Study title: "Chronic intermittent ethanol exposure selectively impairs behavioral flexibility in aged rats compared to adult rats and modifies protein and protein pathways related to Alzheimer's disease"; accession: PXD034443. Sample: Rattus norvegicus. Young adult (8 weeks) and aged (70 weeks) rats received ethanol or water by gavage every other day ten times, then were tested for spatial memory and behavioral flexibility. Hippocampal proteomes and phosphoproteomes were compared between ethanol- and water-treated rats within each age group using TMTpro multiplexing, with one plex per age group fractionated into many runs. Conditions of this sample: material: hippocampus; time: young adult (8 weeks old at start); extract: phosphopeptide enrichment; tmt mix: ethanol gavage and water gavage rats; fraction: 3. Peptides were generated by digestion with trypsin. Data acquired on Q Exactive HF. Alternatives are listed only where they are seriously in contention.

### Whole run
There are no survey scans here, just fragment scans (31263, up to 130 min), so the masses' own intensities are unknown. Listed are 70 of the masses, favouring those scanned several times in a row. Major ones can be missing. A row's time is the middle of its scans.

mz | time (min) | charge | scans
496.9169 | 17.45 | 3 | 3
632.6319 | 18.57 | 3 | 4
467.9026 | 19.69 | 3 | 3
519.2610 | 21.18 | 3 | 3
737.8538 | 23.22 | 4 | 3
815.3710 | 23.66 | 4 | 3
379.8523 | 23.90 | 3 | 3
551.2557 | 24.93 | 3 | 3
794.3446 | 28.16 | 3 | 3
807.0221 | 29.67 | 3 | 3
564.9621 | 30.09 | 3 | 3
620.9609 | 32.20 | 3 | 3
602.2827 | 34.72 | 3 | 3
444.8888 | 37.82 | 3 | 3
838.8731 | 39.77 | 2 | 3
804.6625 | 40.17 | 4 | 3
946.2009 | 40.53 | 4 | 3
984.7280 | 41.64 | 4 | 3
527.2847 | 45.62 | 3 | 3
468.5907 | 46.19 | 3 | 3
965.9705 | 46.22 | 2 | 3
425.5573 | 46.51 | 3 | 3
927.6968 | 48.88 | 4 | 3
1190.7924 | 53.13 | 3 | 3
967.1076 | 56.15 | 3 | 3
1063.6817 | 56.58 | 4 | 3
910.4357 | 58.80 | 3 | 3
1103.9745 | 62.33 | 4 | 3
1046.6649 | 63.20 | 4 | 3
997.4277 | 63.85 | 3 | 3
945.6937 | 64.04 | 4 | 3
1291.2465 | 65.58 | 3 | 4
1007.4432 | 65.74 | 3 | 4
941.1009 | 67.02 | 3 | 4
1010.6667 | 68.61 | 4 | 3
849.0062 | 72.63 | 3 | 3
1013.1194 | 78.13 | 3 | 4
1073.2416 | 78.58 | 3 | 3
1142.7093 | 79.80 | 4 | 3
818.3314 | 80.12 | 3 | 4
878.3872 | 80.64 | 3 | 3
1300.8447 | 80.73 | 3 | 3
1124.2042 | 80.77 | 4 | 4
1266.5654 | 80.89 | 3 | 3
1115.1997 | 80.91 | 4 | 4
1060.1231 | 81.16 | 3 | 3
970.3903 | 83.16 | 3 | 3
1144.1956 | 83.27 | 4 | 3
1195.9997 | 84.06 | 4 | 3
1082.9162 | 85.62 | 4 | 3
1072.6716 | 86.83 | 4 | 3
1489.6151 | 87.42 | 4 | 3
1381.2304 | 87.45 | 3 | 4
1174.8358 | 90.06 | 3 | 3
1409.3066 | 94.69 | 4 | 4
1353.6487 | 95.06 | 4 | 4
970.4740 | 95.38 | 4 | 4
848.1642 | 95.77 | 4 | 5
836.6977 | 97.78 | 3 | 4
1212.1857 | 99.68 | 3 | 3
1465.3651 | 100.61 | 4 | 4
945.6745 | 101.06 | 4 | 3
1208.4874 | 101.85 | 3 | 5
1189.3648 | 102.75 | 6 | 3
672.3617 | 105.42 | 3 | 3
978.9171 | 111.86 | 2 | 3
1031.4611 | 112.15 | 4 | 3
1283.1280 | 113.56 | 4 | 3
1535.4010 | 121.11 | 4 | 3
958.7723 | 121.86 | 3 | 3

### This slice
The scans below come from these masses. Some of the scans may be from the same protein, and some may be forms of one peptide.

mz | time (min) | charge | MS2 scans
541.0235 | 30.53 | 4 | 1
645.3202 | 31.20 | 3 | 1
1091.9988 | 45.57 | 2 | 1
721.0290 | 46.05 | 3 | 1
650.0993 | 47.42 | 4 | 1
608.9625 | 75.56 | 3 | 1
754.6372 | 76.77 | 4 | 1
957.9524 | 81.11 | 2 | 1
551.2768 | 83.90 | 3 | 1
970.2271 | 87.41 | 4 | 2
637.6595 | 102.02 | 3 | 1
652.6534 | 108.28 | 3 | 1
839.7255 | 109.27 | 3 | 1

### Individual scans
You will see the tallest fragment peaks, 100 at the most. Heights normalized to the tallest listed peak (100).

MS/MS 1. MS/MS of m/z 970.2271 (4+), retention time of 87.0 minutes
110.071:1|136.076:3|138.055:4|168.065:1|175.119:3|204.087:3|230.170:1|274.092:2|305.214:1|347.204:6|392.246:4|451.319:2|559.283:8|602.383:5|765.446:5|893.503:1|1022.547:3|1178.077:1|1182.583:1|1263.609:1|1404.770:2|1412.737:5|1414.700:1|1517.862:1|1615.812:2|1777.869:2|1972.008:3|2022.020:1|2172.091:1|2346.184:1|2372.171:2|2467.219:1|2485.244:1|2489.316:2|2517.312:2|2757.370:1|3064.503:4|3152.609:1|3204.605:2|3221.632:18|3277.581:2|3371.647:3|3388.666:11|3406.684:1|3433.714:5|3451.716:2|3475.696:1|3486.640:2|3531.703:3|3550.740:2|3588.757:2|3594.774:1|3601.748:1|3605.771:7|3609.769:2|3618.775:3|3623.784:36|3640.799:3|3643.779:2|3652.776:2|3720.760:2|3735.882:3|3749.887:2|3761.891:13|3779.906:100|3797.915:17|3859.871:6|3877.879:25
Hits:
1. [TMTpro]-SPLYQEC[Carbamidomethyl]LLAEAEGRPLREPGSSHLGS[Phospho]PDTAR | 85%
2. [TMTpro]-SPLYQEC[Carbamidomethyl]LLAEAEGRPLREPGSS[Phospho]HLGSPDTAR | 5%
3. [TMTpro]-SPLYQEC[Carbamidomethyl]LLAEAEGRPLREPGS[Phospho]SHLGSPDTAR | 5%
The site of the modification is ambiguous.
Matched peaks (top candidate): 110.07 -> H immonium; 136.08 -> Y immonium; 175.12 -> y1; 305.21 -> intact tag; 347.20 -> y3; 392.25 -> b1; 559.28 -> y5; 602.38 -> b3; 765.45 -> b4; 893.50 -> b5; 1022.55 -> b6; 1182.58 -> b7; 1263.61 -> y13-H3PO4; 1414.70 -> b23-NH3(2+); 1972.01 -> y19-H3PO4; 2022.02 -> b15; 2172.09 -> y21-H3PO4; 2372.17 -> y23-H3PO4; 2485.24 -> y24-H3PO4; 2489.32 -> a19; 2517.31 -> b19; 3152.61 -> b26; 3221.63 -> b27-H3PO4; 3388.67 -> y31-H3PO4; 3433.71 -> b29-H3PO4; 3486.64 -> y31; 3531.70 -> b29; 3605.77 -> b31-H3PO4; 3877.88 -> p

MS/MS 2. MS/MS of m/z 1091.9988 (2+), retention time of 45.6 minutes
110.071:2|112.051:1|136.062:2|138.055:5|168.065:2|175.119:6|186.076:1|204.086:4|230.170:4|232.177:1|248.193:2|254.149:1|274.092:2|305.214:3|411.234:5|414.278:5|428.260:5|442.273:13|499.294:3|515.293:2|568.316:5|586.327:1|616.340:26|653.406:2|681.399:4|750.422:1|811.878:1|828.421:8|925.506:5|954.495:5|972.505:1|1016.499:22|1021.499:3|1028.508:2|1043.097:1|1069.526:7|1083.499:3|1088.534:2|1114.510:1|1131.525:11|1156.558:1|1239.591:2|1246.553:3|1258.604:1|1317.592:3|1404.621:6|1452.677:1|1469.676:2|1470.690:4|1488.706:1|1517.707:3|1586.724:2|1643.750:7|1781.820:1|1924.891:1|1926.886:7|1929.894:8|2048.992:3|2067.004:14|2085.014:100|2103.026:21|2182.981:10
Hits:
1. [TMTpro]-HGS[Phospho]LSADDSTPDTSPGVR | 98%
Matched peaks: 110.07 -> H immonium; 175.12 -> y1; 254.15 -> PGV internal; 305.21 -> intact tag; 411.23 -> y4-NH3; 414.28 -> a1; 428.26 -> y4; 442.27 -> b1; 499.29 -> b2; 515.29 -> y5; 568.32 -> b3-H3PO4; 616.34 -> y6; 681.40 -> b4-H3PO4; 828.42 -> y8; 954.50 -> b7-H3PO4; 1016.50 -> y10; 1069.53 -> b8-H3PO4; 1114.51 -> y11-NH3; 1131.53 -> y11; 1156.56 -> b9-H3PO4; 1246.55 -> y12; 1317.59 -> y13; 1404.62 -> y14; 1469.68 -> b12-H3PO4; 1517.71 -> y15; 1586.72 -> y16-H3PO4; 1643.75 -> y17-H3PO4; 2182.98 -> p

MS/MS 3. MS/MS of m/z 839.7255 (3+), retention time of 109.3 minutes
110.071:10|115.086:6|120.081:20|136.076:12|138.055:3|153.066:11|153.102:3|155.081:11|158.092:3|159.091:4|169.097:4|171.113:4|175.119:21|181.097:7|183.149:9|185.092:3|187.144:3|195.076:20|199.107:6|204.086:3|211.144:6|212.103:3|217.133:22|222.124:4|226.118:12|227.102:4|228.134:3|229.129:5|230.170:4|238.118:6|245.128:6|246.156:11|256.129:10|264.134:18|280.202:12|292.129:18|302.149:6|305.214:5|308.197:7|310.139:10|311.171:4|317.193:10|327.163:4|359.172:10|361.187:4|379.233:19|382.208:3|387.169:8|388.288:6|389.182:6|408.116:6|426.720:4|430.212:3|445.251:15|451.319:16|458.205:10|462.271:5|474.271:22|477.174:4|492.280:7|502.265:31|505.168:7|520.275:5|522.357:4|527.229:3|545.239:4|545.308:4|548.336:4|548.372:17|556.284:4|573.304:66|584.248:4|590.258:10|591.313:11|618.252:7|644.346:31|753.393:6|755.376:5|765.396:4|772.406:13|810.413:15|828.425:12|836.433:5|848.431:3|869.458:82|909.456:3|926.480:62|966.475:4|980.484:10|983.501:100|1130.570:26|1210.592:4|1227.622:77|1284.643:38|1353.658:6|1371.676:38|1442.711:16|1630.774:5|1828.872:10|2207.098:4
Hits:
1. [Acetyl]-ST[Phospho]PPLAPTGMASGPFGGPQAQQAAR | 85%
2. [Acetyl]-S[Phospho]TPPLAPTGMASGPFGGPQAQQAAR | 10%
The site of the modification is ambiguous.
Matched peaks (top candidate): 120.08 -> F immonium; 155.08 -> GP internal; 158.09 -> y1-NH3; 169.10 -> AP internal; 171.11 -> PT-CO internal; 175.12 -> y1; 181.10 -> PT-H2O internal; 183.15 -> PL-CO internal; 199.11 -> PT internal; 211.14 -> PL internal; 212.10 -> GGP internal; 217.13 -> PF-CO internal; 226.12 -> PQ internal; 229.13 -> y2-NH3; 238.12 -> PTG-H2O internal; 245.13 -> PF internal; 246.16 -> y2; 256.13 -> PTG internal; 302.15 -> GPF internal; 308.20 -> PPL internal; 310.14 -> b3-H3PO4; 317.19 -> y3; 327.16 -> APTG internal; 359.17 -> GPFG internal; 379.23 -> PPLA internal; 387.17 -> PTGM internal; 389.18 -> SGPF internal; 408.12 -> b3; 426.72 -> y8-NH3(2+); 445.25 -> y4; 458.21 -> PTGMA internal; 477.17 -> a4; 505.17 -> b4; 520.28 -> b5-H3PO4; 545.24 -> PTGMAS internal; 556.28 -> y5-NH3; 573.30 -> y5; 590.26 -> a5; 591.31 -> b6-H3PO4; 618.25 -> b5; 644.35 -> y6; 755.38 -> y7-NH3; 772.41 -> y7; 869.46 -> y8; 909.46 -> y9-NH3; 926.48 -> y9; 966.48 -> y10-NH3; 983.50 -> y10; 1130.57 -> y11; 1210.59 -> y12-NH3; 1227.62 -> y12; 1284.64 -> y13; 1353.66 -> y14-H2O; 1371.68 -> y14; 1442.71 -> y15; 1630.77 -> y17; 1828.87 -> y19; 2207.10 -> y23

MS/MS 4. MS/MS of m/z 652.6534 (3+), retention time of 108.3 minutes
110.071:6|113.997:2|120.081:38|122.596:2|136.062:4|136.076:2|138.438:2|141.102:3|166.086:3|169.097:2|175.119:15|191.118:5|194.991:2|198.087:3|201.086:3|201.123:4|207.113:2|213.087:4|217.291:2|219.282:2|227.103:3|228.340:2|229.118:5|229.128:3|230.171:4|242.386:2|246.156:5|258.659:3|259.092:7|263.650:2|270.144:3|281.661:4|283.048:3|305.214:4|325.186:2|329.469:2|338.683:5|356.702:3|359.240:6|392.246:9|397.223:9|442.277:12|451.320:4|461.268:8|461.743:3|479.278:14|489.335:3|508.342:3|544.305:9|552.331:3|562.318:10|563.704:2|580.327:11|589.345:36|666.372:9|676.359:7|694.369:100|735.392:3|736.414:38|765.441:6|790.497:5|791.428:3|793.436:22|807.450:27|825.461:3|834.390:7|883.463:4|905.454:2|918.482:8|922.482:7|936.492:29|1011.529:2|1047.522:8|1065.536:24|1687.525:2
Hits:
1. [TMTpro]-SSTNVEEAFFT[Phospho]LAR | 99%
Matched peaks: 120.08 -> F immonium; 175.12 -> y1; 201.09 -> EA internal; 201.12 -> VE-CO internal; 229.12 -> VE internal; 229.13 -> y2-NH3; 246.16 -> y2; 259.09 -> EE internal; 305.21 -> intact tag; 359.24 -> y3; 392.25 -> b1; 442.28 -> y4-H3PO4; 461.27 -> b2-H2O; 479.28 -> b2; 552.33 -> a3; 562.32 -> b3-H2O; 580.33 -> b3; 589.35 -> y5-H3PO4; 666.37 -> a4; 676.36 -> b4-H2O; 694.37 -> b4; 736.41 -> y6-H3PO4; 765.44 -> a5; 793.44 -> b5; 807.45 -> y7-H3PO4; 834.39 -> y6; 905.45 -> b6-NH3; 922.48 -> b6; 936.49 -> y8-H3PO4; 1065.54 -> y9-H3PO4

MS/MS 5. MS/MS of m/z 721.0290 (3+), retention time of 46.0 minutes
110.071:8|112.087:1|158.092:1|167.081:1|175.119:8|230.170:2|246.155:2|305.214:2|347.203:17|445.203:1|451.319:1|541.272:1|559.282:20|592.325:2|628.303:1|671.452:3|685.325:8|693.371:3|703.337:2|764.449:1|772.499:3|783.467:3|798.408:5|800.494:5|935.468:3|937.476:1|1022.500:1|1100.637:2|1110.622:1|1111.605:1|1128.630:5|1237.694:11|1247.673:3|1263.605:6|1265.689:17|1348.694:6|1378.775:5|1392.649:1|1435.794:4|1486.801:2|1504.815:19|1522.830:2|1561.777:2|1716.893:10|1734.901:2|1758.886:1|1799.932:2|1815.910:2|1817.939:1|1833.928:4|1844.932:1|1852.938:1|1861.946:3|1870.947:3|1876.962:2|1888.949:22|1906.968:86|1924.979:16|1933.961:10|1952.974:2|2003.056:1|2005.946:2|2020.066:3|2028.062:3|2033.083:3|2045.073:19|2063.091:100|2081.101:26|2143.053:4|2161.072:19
Relative to scan 1, this peptide measures about 1716.81 Da lighter. Shared peaks include that scan's y1, y3 and y5. Shifted by that mass: that scan's b19 to 800.49 (b4 here), b26 to 1435.79 (b11 here).
Hits:
1. [TMTpro]-PLREPGSSHLGS[Phospho]PDTAR | 99%
Matched peaks: 110.07 -> H immonium; 112.09 -> R-NH3 immonium; 158.09 -> y1-NH3; 175.12 -> y1; 246.16 -> y2; 305.21 -> intact tag; 347.20 -> y3; 445.20 -> y4-NH3; 541.27 -> y5-H2O; 559.28 -> y5; 628.30 -> y6-H3PO4; 671.45 -> b3; 685.33 -> y7-H3PO4; 772.50 -> a4; 783.47 -> b4-NH3; 798.41 -> y8-H3PO4; 800.49 -> b4; 935.47 -> y9-H3PO4; 1022.50 -> y10-H3PO4; 1100.64 -> a8; 1110.62 -> b8-H2O; 1111.61 -> b8-NH3; 1128.63 -> b8; 1237.69 -> a9; 1247.67 -> b9-H2O; 1263.61 -> y13-H3PO4; 1265.69 -> b9; 1378.78 -> b10; 1392.65 -> y14-H3PO4; 1435.79 -> b11; 1504.82 -> b12-H3PO4; 1716.89 -> b14-H3PO4; 1817.94 -> b15-H3PO4; 2161.07 -> p

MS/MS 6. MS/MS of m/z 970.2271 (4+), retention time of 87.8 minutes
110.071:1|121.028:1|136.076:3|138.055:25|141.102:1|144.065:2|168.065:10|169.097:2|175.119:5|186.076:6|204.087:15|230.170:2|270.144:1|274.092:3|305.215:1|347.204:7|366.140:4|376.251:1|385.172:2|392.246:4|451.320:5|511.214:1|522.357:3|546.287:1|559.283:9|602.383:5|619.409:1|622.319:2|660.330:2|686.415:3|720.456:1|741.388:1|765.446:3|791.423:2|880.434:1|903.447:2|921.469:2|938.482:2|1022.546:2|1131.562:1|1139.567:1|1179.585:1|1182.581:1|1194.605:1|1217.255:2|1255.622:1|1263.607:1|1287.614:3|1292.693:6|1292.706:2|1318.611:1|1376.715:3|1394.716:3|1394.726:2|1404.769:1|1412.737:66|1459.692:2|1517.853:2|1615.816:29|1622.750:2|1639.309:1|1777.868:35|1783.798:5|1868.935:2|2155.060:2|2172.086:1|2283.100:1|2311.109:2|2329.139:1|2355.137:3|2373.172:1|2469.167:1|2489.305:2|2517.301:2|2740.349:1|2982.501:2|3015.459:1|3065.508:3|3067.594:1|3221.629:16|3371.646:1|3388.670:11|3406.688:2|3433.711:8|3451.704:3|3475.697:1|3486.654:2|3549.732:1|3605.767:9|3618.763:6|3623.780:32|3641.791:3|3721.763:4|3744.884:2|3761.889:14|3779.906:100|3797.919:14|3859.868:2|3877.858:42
The same precursor as scan 1. Shared peaks include scan 1's b4, b6, b7, b19, y1, y3, y5 and y31.
Hits:
1. [TMTpro]-SPLYQEC[Carbamidomethyl]LLAEAEGRPLREPGSSHLGS[Phospho]PDTAR | 80%
2. [TMTpro]-SPLYQEC[Carbamidomethyl]LLAEAEGRPLREPGSS[Phospho]HLGSPDTAR | 5%
3. [TMTpro]-SPLYQEC[Carbamidomethyl]LLAEAEGRPLREPGS[Phospho]SHLGSPDTAR | 5%
The site of the modification is ambiguous.
Matched peaks (top candidate): 110.07 -> H immonium; 136.08 -> Y immonium; 175.12 -> y1; 305.22 -> intact tag; 347.20 -> y3; 392.25 -> b1; 559.28 -> y5; 602.38 -> b3; 765.45 -> b4; 1022.55 -> b6; 1139.57 -> b28(3+); 1182.58 -> b7; 1263.61 -> y13-H3PO4; 2172.09 -> y21-H3PO4; 2489.31 -> a19; 2517.30 -> b19; 2982.50 -> b24; 3015.46 -> y28-H3PO4; 3221.63 -> b27-H3PO4; 3388.67 -> y31-H3PO4; 3433.71 -> b29-H3PO4; 3486.65 -> y31; 3605.77 -> b31-H3PO4

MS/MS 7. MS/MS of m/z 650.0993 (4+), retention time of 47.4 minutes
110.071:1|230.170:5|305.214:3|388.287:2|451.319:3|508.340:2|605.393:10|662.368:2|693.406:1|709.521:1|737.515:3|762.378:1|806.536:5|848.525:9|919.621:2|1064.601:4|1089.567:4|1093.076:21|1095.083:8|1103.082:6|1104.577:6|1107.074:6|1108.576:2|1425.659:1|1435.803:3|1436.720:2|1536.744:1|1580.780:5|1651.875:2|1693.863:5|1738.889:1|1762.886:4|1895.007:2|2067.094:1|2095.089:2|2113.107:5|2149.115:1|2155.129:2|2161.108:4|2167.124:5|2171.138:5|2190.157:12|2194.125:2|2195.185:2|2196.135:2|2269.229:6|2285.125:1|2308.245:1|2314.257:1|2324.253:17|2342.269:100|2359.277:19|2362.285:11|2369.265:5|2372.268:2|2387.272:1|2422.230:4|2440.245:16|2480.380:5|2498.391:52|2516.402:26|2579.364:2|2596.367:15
Hits:
1. [TMTpro]-K[TMTpro]S[Phospho]LGSGEGESESRPGK[TMTpro] | 90%
Matched peaks: 305.21 -> intact tag; 451.32 -> y1; 508.34 -> y2; 605.39 -> y3; 709.52 -> a1; 737.52 -> b1; 762.38 -> y12(2+); 806.54 -> b2-H3PO4; 848.53 -> y5; 919.62 -> b3-H3PO4; 1064.60 -> y7; 1435.80 -> b9-H3PO4; 1436.72 -> y11; 1580.78 -> y13; 1651.88 -> b11-H3PO4; 1693.86 -> y14; 1762.89 -> y15-H3PO4; 1895.01 -> b13-H3PO4

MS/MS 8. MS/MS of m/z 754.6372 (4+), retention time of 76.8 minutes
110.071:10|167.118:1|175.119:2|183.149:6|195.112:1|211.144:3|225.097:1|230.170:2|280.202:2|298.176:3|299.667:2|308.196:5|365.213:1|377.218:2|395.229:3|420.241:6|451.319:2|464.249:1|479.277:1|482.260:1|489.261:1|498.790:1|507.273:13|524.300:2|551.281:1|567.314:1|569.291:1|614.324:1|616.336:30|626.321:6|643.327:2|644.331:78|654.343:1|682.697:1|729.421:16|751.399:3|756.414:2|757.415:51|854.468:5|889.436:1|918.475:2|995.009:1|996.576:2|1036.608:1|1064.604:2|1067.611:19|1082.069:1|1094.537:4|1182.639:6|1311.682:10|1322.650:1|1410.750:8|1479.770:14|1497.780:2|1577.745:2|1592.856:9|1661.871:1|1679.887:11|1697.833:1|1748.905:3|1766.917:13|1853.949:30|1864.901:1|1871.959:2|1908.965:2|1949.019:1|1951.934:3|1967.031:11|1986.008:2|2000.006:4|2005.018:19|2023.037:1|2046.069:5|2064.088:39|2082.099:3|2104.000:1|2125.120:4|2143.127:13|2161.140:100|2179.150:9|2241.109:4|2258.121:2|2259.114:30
Hits:
1. [TMTpro]-DSHLPPLSSSLS[Phospho]VEDASGSTGK[TMTpro]R | 70%
2. [TMTpro]-DSHLPPLSSS[Phospho]LSVEDASGSTGK[TMTpro]R | 25%
The site of the modification is ambiguous.
Matched peaks (top candidate): 110.07 -> H immonium; 167.12 -> PP-CO internal; 175.12 -> y1; 183.15 -> LP-CO internal; 195.11 -> PP internal; 211.14 -> LP internal; 225.10 -> SH internal; 298.18 -> PLS internal; 308.20 -> LPP internal; 395.23 -> PPLS internal; 420.24 -> b1; 479.28 -> a2; 482.26 -> PPLSS internal; 489.26 -> b2-H2O; 498.79 -> y7(2+); 507.27 -> b2; 567.31 -> b8-H2O(2+); 569.29 -> PPLSSS internal; 616.34 -> a3; 626.32 -> b3-H2O; 644.33 -> b3; 654.34 -> b10-H2O(2+); 729.42 -> a4; 757.42 -> b4; 854.47 -> b5; 889.44 -> y14(2+); 996.58 -> y7; 1036.61 -> a7; 1064.60 -> b7; 1067.61 -> y8; 1182.64 -> y9; 1311.68 -> y10; 1410.75 -> y11; 1479.77 -> y12-H3PO4; 1577.75 -> y12; 1592.86 -> y13-H3PO4; 1679.89 -> y14-H3PO4; 1766.92 -> y15-H3PO4; 1853.95 -> y16-H3PO4; 1864.90 -> y15; 1951.93 -> y16; 1967.03 -> y17-H3PO4; 2064.09 -> y18-H3PO4; 2161.14 -> y19-H3PO4; 2241.11 -> y19-H2O; 2259.11 -> y19

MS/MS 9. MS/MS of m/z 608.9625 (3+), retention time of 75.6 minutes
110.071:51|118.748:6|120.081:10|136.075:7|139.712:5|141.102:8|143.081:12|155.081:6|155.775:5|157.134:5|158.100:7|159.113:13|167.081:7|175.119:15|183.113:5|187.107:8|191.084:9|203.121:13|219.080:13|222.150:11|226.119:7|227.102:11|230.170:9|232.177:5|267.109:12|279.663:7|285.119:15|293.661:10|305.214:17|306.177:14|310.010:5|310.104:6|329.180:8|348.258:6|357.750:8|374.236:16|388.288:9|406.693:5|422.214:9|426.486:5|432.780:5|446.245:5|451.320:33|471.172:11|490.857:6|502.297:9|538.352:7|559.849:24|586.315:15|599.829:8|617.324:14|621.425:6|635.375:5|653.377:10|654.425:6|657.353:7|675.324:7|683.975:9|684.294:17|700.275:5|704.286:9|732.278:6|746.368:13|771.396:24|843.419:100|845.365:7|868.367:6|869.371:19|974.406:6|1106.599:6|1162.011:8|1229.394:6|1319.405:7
Hits:
1. [TMTpro]-S[Phospho]PDANIPEDEVVR | 99%
Matched peaks: 175.12 -> y1; 305.21 -> intact tag; 422.21 -> y7(2+); 471.17 -> PEDE internal; 502.30 -> y4; 586.32 -> b3-H3PO4; 617.32 -> y5; 657.35 -> b4-H3PO4; 684.29 -> b3; 746.37 -> y6; 771.40 -> b5-H3PO4; 843.42 -> y7; 869.37 -> b5

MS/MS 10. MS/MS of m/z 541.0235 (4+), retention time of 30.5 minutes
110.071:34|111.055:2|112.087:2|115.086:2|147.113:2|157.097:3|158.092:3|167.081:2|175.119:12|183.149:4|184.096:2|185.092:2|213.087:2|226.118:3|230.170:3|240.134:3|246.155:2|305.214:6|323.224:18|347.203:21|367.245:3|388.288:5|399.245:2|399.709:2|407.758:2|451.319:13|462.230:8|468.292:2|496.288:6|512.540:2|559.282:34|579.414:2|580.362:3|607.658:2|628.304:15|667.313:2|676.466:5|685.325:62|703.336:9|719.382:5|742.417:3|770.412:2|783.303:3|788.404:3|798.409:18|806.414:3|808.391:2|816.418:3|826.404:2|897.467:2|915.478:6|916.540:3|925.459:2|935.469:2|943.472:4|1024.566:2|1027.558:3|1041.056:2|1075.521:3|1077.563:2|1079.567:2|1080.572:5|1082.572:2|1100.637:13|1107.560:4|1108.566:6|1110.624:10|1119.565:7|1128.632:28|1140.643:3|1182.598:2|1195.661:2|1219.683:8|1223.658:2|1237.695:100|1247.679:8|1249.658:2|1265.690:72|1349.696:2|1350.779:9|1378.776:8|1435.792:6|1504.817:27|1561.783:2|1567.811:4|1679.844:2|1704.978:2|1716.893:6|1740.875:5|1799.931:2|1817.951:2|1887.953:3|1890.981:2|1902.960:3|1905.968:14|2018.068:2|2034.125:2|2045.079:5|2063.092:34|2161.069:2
The same neutral mass as scan 5, in a different charge state, but 16 min earlier. Recurring here: scan 5's b8, b9, b10, b11, y1, y2, y3 and y5.
Hits:
1. [TMTpro]-PLREPGSSHLGS[Phospho]PDTAR | 99%
Matched peaks: 110.07 -> H immonium; 112.09 -> R-NH3 immonium; 158.09 -> y1-NH3; 175.12 -> y1; 185.09 -> PD-CO internal; 213.09 -> PD internal; 246.16 -> y2; 305.21 -> intact tag; 347.20 -> y3; 399.71 -> y8-H3PO4(2+); 462.23 -> y4; 496.29 -> LREP internal; 559.28 -> y5; 628.30 -> y6-H3PO4; 685.33 -> y7-H3PO4; 783.30 -> y7; 798.41 -> y8-H3PO4; 935.47 -> y9-H3PO4; 1024.57 -> b7-NH3; 1100.64 -> a8; 1110.62 -> b8-H2O; 1128.63 -> b8; 1237.70 -> a9; 1247.68 -> b9-H2O; 1265.69 -> b9; 1350.78 -> a10; 1378.78 -> b10; 1435.79 -> b11; 1504.82 -> b12-H3PO4; 1716.89 -> b14-H3PO4; 1817.95 -> b15-H3PO4; 2161.07 -> p

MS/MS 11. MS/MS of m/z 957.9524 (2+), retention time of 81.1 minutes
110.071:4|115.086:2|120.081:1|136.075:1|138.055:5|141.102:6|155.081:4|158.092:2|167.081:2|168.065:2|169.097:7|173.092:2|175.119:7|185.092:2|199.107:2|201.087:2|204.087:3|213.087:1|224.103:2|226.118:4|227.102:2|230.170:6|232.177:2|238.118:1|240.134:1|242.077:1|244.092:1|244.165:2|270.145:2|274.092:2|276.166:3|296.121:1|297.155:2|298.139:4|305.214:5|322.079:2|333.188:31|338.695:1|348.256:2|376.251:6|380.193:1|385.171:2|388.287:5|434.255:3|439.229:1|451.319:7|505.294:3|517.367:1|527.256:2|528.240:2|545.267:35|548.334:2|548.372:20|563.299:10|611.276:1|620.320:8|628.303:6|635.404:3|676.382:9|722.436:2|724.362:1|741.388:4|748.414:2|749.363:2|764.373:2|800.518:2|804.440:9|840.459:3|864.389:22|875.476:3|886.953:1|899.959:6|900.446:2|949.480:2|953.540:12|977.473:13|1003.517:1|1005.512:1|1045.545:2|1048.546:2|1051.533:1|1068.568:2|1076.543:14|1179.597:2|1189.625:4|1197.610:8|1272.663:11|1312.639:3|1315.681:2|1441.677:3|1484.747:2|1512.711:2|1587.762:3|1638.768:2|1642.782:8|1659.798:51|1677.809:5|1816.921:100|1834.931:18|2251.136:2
Hits:
1. [TMTpro]-AEDEDIVLT[Phospho]PDGTR | 99%
Matched peaks: 158.09 -> y1-NH3; 175.12 -> y1; 276.17 -> y2; 305.21 -> intact tag; 333.19 -> y3; 348.26 -> a1; 376.25 -> b1; 505.29 -> b2; 527.26 -> y5-H2O; 528.24 -> y5-NH3; 545.27 -> y5; 620.32 -> b3; 628.30 -> y6-H3PO4; 741.39 -> y7-H3PO4; 749.36 -> b4; 840.46 -> y8-H3PO4; 864.39 -> b5; 949.48 -> a6; 953.54 -> y9-H3PO4; 977.47 -> b6; 1048.55 -> a7; 1068.57 -> y10-H3PO4; 1076.54 -> b7; 1189.63 -> b8; 1197.61 -> y11-H3PO4; 1272.66 -> b9-H3PO4; 1312.64 -> y12-H3PO4; 1441.68 -> y13-H3PO4; 1484.75 -> b11-H3PO4

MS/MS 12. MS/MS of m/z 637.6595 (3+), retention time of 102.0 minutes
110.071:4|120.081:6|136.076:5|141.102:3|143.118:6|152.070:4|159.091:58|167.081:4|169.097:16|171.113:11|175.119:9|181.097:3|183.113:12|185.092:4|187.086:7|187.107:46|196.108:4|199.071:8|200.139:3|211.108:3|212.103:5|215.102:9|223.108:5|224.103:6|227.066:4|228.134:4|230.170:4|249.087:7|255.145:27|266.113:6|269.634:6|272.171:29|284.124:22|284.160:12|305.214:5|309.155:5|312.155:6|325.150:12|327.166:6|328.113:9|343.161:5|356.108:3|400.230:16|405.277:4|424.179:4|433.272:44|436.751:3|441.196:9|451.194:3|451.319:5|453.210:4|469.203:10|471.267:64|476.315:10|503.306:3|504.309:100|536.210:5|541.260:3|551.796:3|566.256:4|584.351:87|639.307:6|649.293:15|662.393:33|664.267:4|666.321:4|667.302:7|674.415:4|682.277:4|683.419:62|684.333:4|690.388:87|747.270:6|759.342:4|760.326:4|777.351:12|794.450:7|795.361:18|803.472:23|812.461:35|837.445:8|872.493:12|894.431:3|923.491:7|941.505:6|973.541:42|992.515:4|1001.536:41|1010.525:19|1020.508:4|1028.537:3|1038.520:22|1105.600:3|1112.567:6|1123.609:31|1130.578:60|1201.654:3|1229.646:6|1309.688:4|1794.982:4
Hits:
1. [TMTpro]-QAWLS[Phospho]EEVLAQPR | 99%
Matched peaks: 159.09 -> W immonium; 175.12 -> y1; 255.15 -> y2-NH3; 272.17 -> y2; 305.21 -> intact tag; 400.23 -> y3; 405.28 -> a1; 433.27 -> b1; 471.27 -> y4; 476.32 -> a2; 504.31 -> b2; 584.35 -> y5; 662.39 -> a3; 683.42 -> y6; 690.39 -> b3; 794.45 -> y7-H2O; 803.47 -> b4; 812.46 -> y7; 872.49 -> b5-H3PO4; 923.49 -> y8-H2O; 941.51 -> y8; 1001.54 -> b6-H3PO4; 1010.53 -> y9-H3PO4; 1123.61 -> y10-H3PO4; 1130.58 -> b7-H3PO4; 1229.65 -> b8-H3PO4; 1309.69 -> y11-H3PO4

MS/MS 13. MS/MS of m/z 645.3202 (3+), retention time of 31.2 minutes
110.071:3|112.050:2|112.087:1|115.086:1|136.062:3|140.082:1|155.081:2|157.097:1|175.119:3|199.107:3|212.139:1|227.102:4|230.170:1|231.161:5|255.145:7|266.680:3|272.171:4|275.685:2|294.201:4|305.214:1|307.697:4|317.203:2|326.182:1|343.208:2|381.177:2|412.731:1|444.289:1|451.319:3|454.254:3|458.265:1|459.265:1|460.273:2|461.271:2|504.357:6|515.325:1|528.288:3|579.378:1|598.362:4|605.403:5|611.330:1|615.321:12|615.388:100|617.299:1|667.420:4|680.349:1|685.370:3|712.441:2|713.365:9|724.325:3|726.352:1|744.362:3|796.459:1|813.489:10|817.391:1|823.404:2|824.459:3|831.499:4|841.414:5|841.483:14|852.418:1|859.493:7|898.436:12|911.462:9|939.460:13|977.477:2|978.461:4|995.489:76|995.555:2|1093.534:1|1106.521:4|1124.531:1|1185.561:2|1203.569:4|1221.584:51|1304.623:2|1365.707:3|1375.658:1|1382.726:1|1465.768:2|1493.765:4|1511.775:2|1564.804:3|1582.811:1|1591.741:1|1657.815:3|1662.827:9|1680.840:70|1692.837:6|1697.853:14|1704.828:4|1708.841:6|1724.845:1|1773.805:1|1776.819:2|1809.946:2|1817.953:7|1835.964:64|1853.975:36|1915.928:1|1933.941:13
Hits:
1. [TMTpro]-RAT[Phospho]PEPGPESGQAPR | 99%
Matched peaks: 112.09 -> R-NH3 immonium; 155.08 -> PG internal; 175.12 -> y1; 199.11 -> PE-CO internal; 227.10 -> PE internal; 231.16 -> b1(2+); 255.15 -> y2-NH3; 266.68 -> b2(2+); 272.17 -> y2; 305.21 -> intact tag; 326.18 -> y3-NH3; 343.21 -> y3; 381.18 -> PEPG internal; 504.36 -> a2; 515.33 -> b2-NH3; 528.29 -> y5; 611.33 -> b9-H3PO4(2+); 615.32 -> y6; 615.39 -> b3-H3PO4; 685.37 -> a3; 712.44 -> b4-H3PO4; 713.37 -> b3; 726.35 -> y7-H2O; 744.36 -> y7; 823.40 -> y8-H2O; 841.41 -> y8; 841.48 -> b5-H3PO4; 898.44 -> y9; 911.46 -> a5; 939.46 -> b5; 977.48 -> y10-H2O; 978.46 -> y10-NH3; 995.49 -> y10; 995.56 -> b7-H3PO4; 1093.53 -> b7; 1106.52 -> y11-H2O; 1124.53 -> y11; 1203.57 -> y12-H2O; 1221.58 -> y12; 1304.62 -> y13-H3PO4; 1365.71 -> b11-H3PO4; 1375.66 -> y14-H3PO4; 1493.77 -> b12-H3PO4; 1564.80 -> b13-H3PO4; 1591.74 -> b12; 1933.94 -> p

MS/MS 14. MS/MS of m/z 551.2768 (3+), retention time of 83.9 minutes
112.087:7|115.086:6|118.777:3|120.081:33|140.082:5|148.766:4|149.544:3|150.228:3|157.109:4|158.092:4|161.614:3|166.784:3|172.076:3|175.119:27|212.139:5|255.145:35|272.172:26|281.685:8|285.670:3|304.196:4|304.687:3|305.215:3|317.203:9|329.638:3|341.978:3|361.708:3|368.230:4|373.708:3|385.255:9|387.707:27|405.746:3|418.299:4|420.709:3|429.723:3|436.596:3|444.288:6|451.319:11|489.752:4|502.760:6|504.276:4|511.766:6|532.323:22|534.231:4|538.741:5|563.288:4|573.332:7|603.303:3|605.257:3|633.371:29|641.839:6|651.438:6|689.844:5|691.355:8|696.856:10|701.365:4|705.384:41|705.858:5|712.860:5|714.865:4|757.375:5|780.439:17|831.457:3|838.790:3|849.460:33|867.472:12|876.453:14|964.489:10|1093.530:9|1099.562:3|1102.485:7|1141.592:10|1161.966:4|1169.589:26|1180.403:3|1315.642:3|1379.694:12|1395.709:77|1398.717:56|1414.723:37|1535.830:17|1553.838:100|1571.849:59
Hits:
1. [TMTpro]-REDS[Phospho]FTFIPR | 99%
Matched peaks: 112.09 -> R-NH3 immonium; 120.08 -> F immonium; 157.11 -> y1-H2O; 158.09 -> y1-NH3; 175.12 -> y1; 255.15 -> y2-NH3; 272.17 -> y2; 305.22 -> intact tag; 368.23 -> y3-NH3; 385.26 -> y3; 387.71 -> b4-H3PO4(2+); 511.77 -> b6-H3PO4(2+); 532.32 -> y4; 573.33 -> b2-NH3; 633.37 -> y5; 641.84 -> b8-H3PO4(2+); 705.38 -> b3; 780.44 -> y6; 849.46 -> y7-H3PO4; 964.49 -> y8-H3PO4; 1093.53 -> y9-H3PO4; 1102.49 -> b6-H2O; 1169.59 -> b7-H3PO4

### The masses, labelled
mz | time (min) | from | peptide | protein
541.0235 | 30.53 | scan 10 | [TMTpro]-PLREPGSSHLGS[Phospho]PDTAR | Rgs14
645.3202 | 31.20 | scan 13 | [TMTpro]-RAT[Phospho]PEPGPESGQAPR | C2cd4c
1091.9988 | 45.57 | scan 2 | [TMTpro]-HGS[Phospho]LSADDSTPDTSPGVR | C2cd4c
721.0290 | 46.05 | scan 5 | [TMTpro]-PLREPGSSHLGS[Phospho]PDTAR | Rgs14
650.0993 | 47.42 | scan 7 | [TMTpro]-K[TMTpro]S[Phospho]LGSGEGESESRPGK[TMTpro] | Rgs14
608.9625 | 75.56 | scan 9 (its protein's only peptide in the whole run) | [TMTpro]-S[Phospho]PDANIPEDEVVR | Rcsd1 (rests on one peptide)
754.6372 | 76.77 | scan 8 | [TMTpro]-DSHLPPLSSSLS[Phospho]VEDASGSTGK[TMTpro]R (site uncertain) | Rgs14
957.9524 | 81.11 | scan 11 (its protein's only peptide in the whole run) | [TMTpro]-AEDEDIVLT[Phospho]PDGTR | Pard3 (rests on one peptide)
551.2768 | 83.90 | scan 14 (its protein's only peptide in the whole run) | [TMTpro]-REDS[Phospho]FTFIPR | Gucy1a2 (rests on one peptide)
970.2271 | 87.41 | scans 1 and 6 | [TMTpro]-SPLYQEC[Carbamidomethyl]LLAEAEGRPLREPGSSHLGS[Phospho]PDTAR (site uncertain) | Rgs14
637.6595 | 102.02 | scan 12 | [TMTpro]-QAWLS[Phospho]EEVLAQPR | Rgs14
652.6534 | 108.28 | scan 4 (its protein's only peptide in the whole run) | [TMTpro]-SSTNVEEAFFT[Phospho]LAR | Rab8b (rests on one peptide)
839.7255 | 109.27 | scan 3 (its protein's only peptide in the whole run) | [Acetyl]-ST[Phospho]PPLAPTGMASGPFGGPQAQQAAR (site uncertain) | Med30 (rests on one peptide)

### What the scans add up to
- Scans 1, 5, 6, 7, 8, 10 and 12: 5 peptides of Regulator of G-protein signaling 14 (Rgs14, O08773). These scans cover residues 139-151, 177-208, 285-300 and 470-492 of its 544 residues.
- Scans 2 and 13: 2 peptides of C2 calcium-dependent domain containing 4C (C2cd4c, A0ABK0LDH7). These scans cover residues 260-277 and 283-297 of its 422 residues.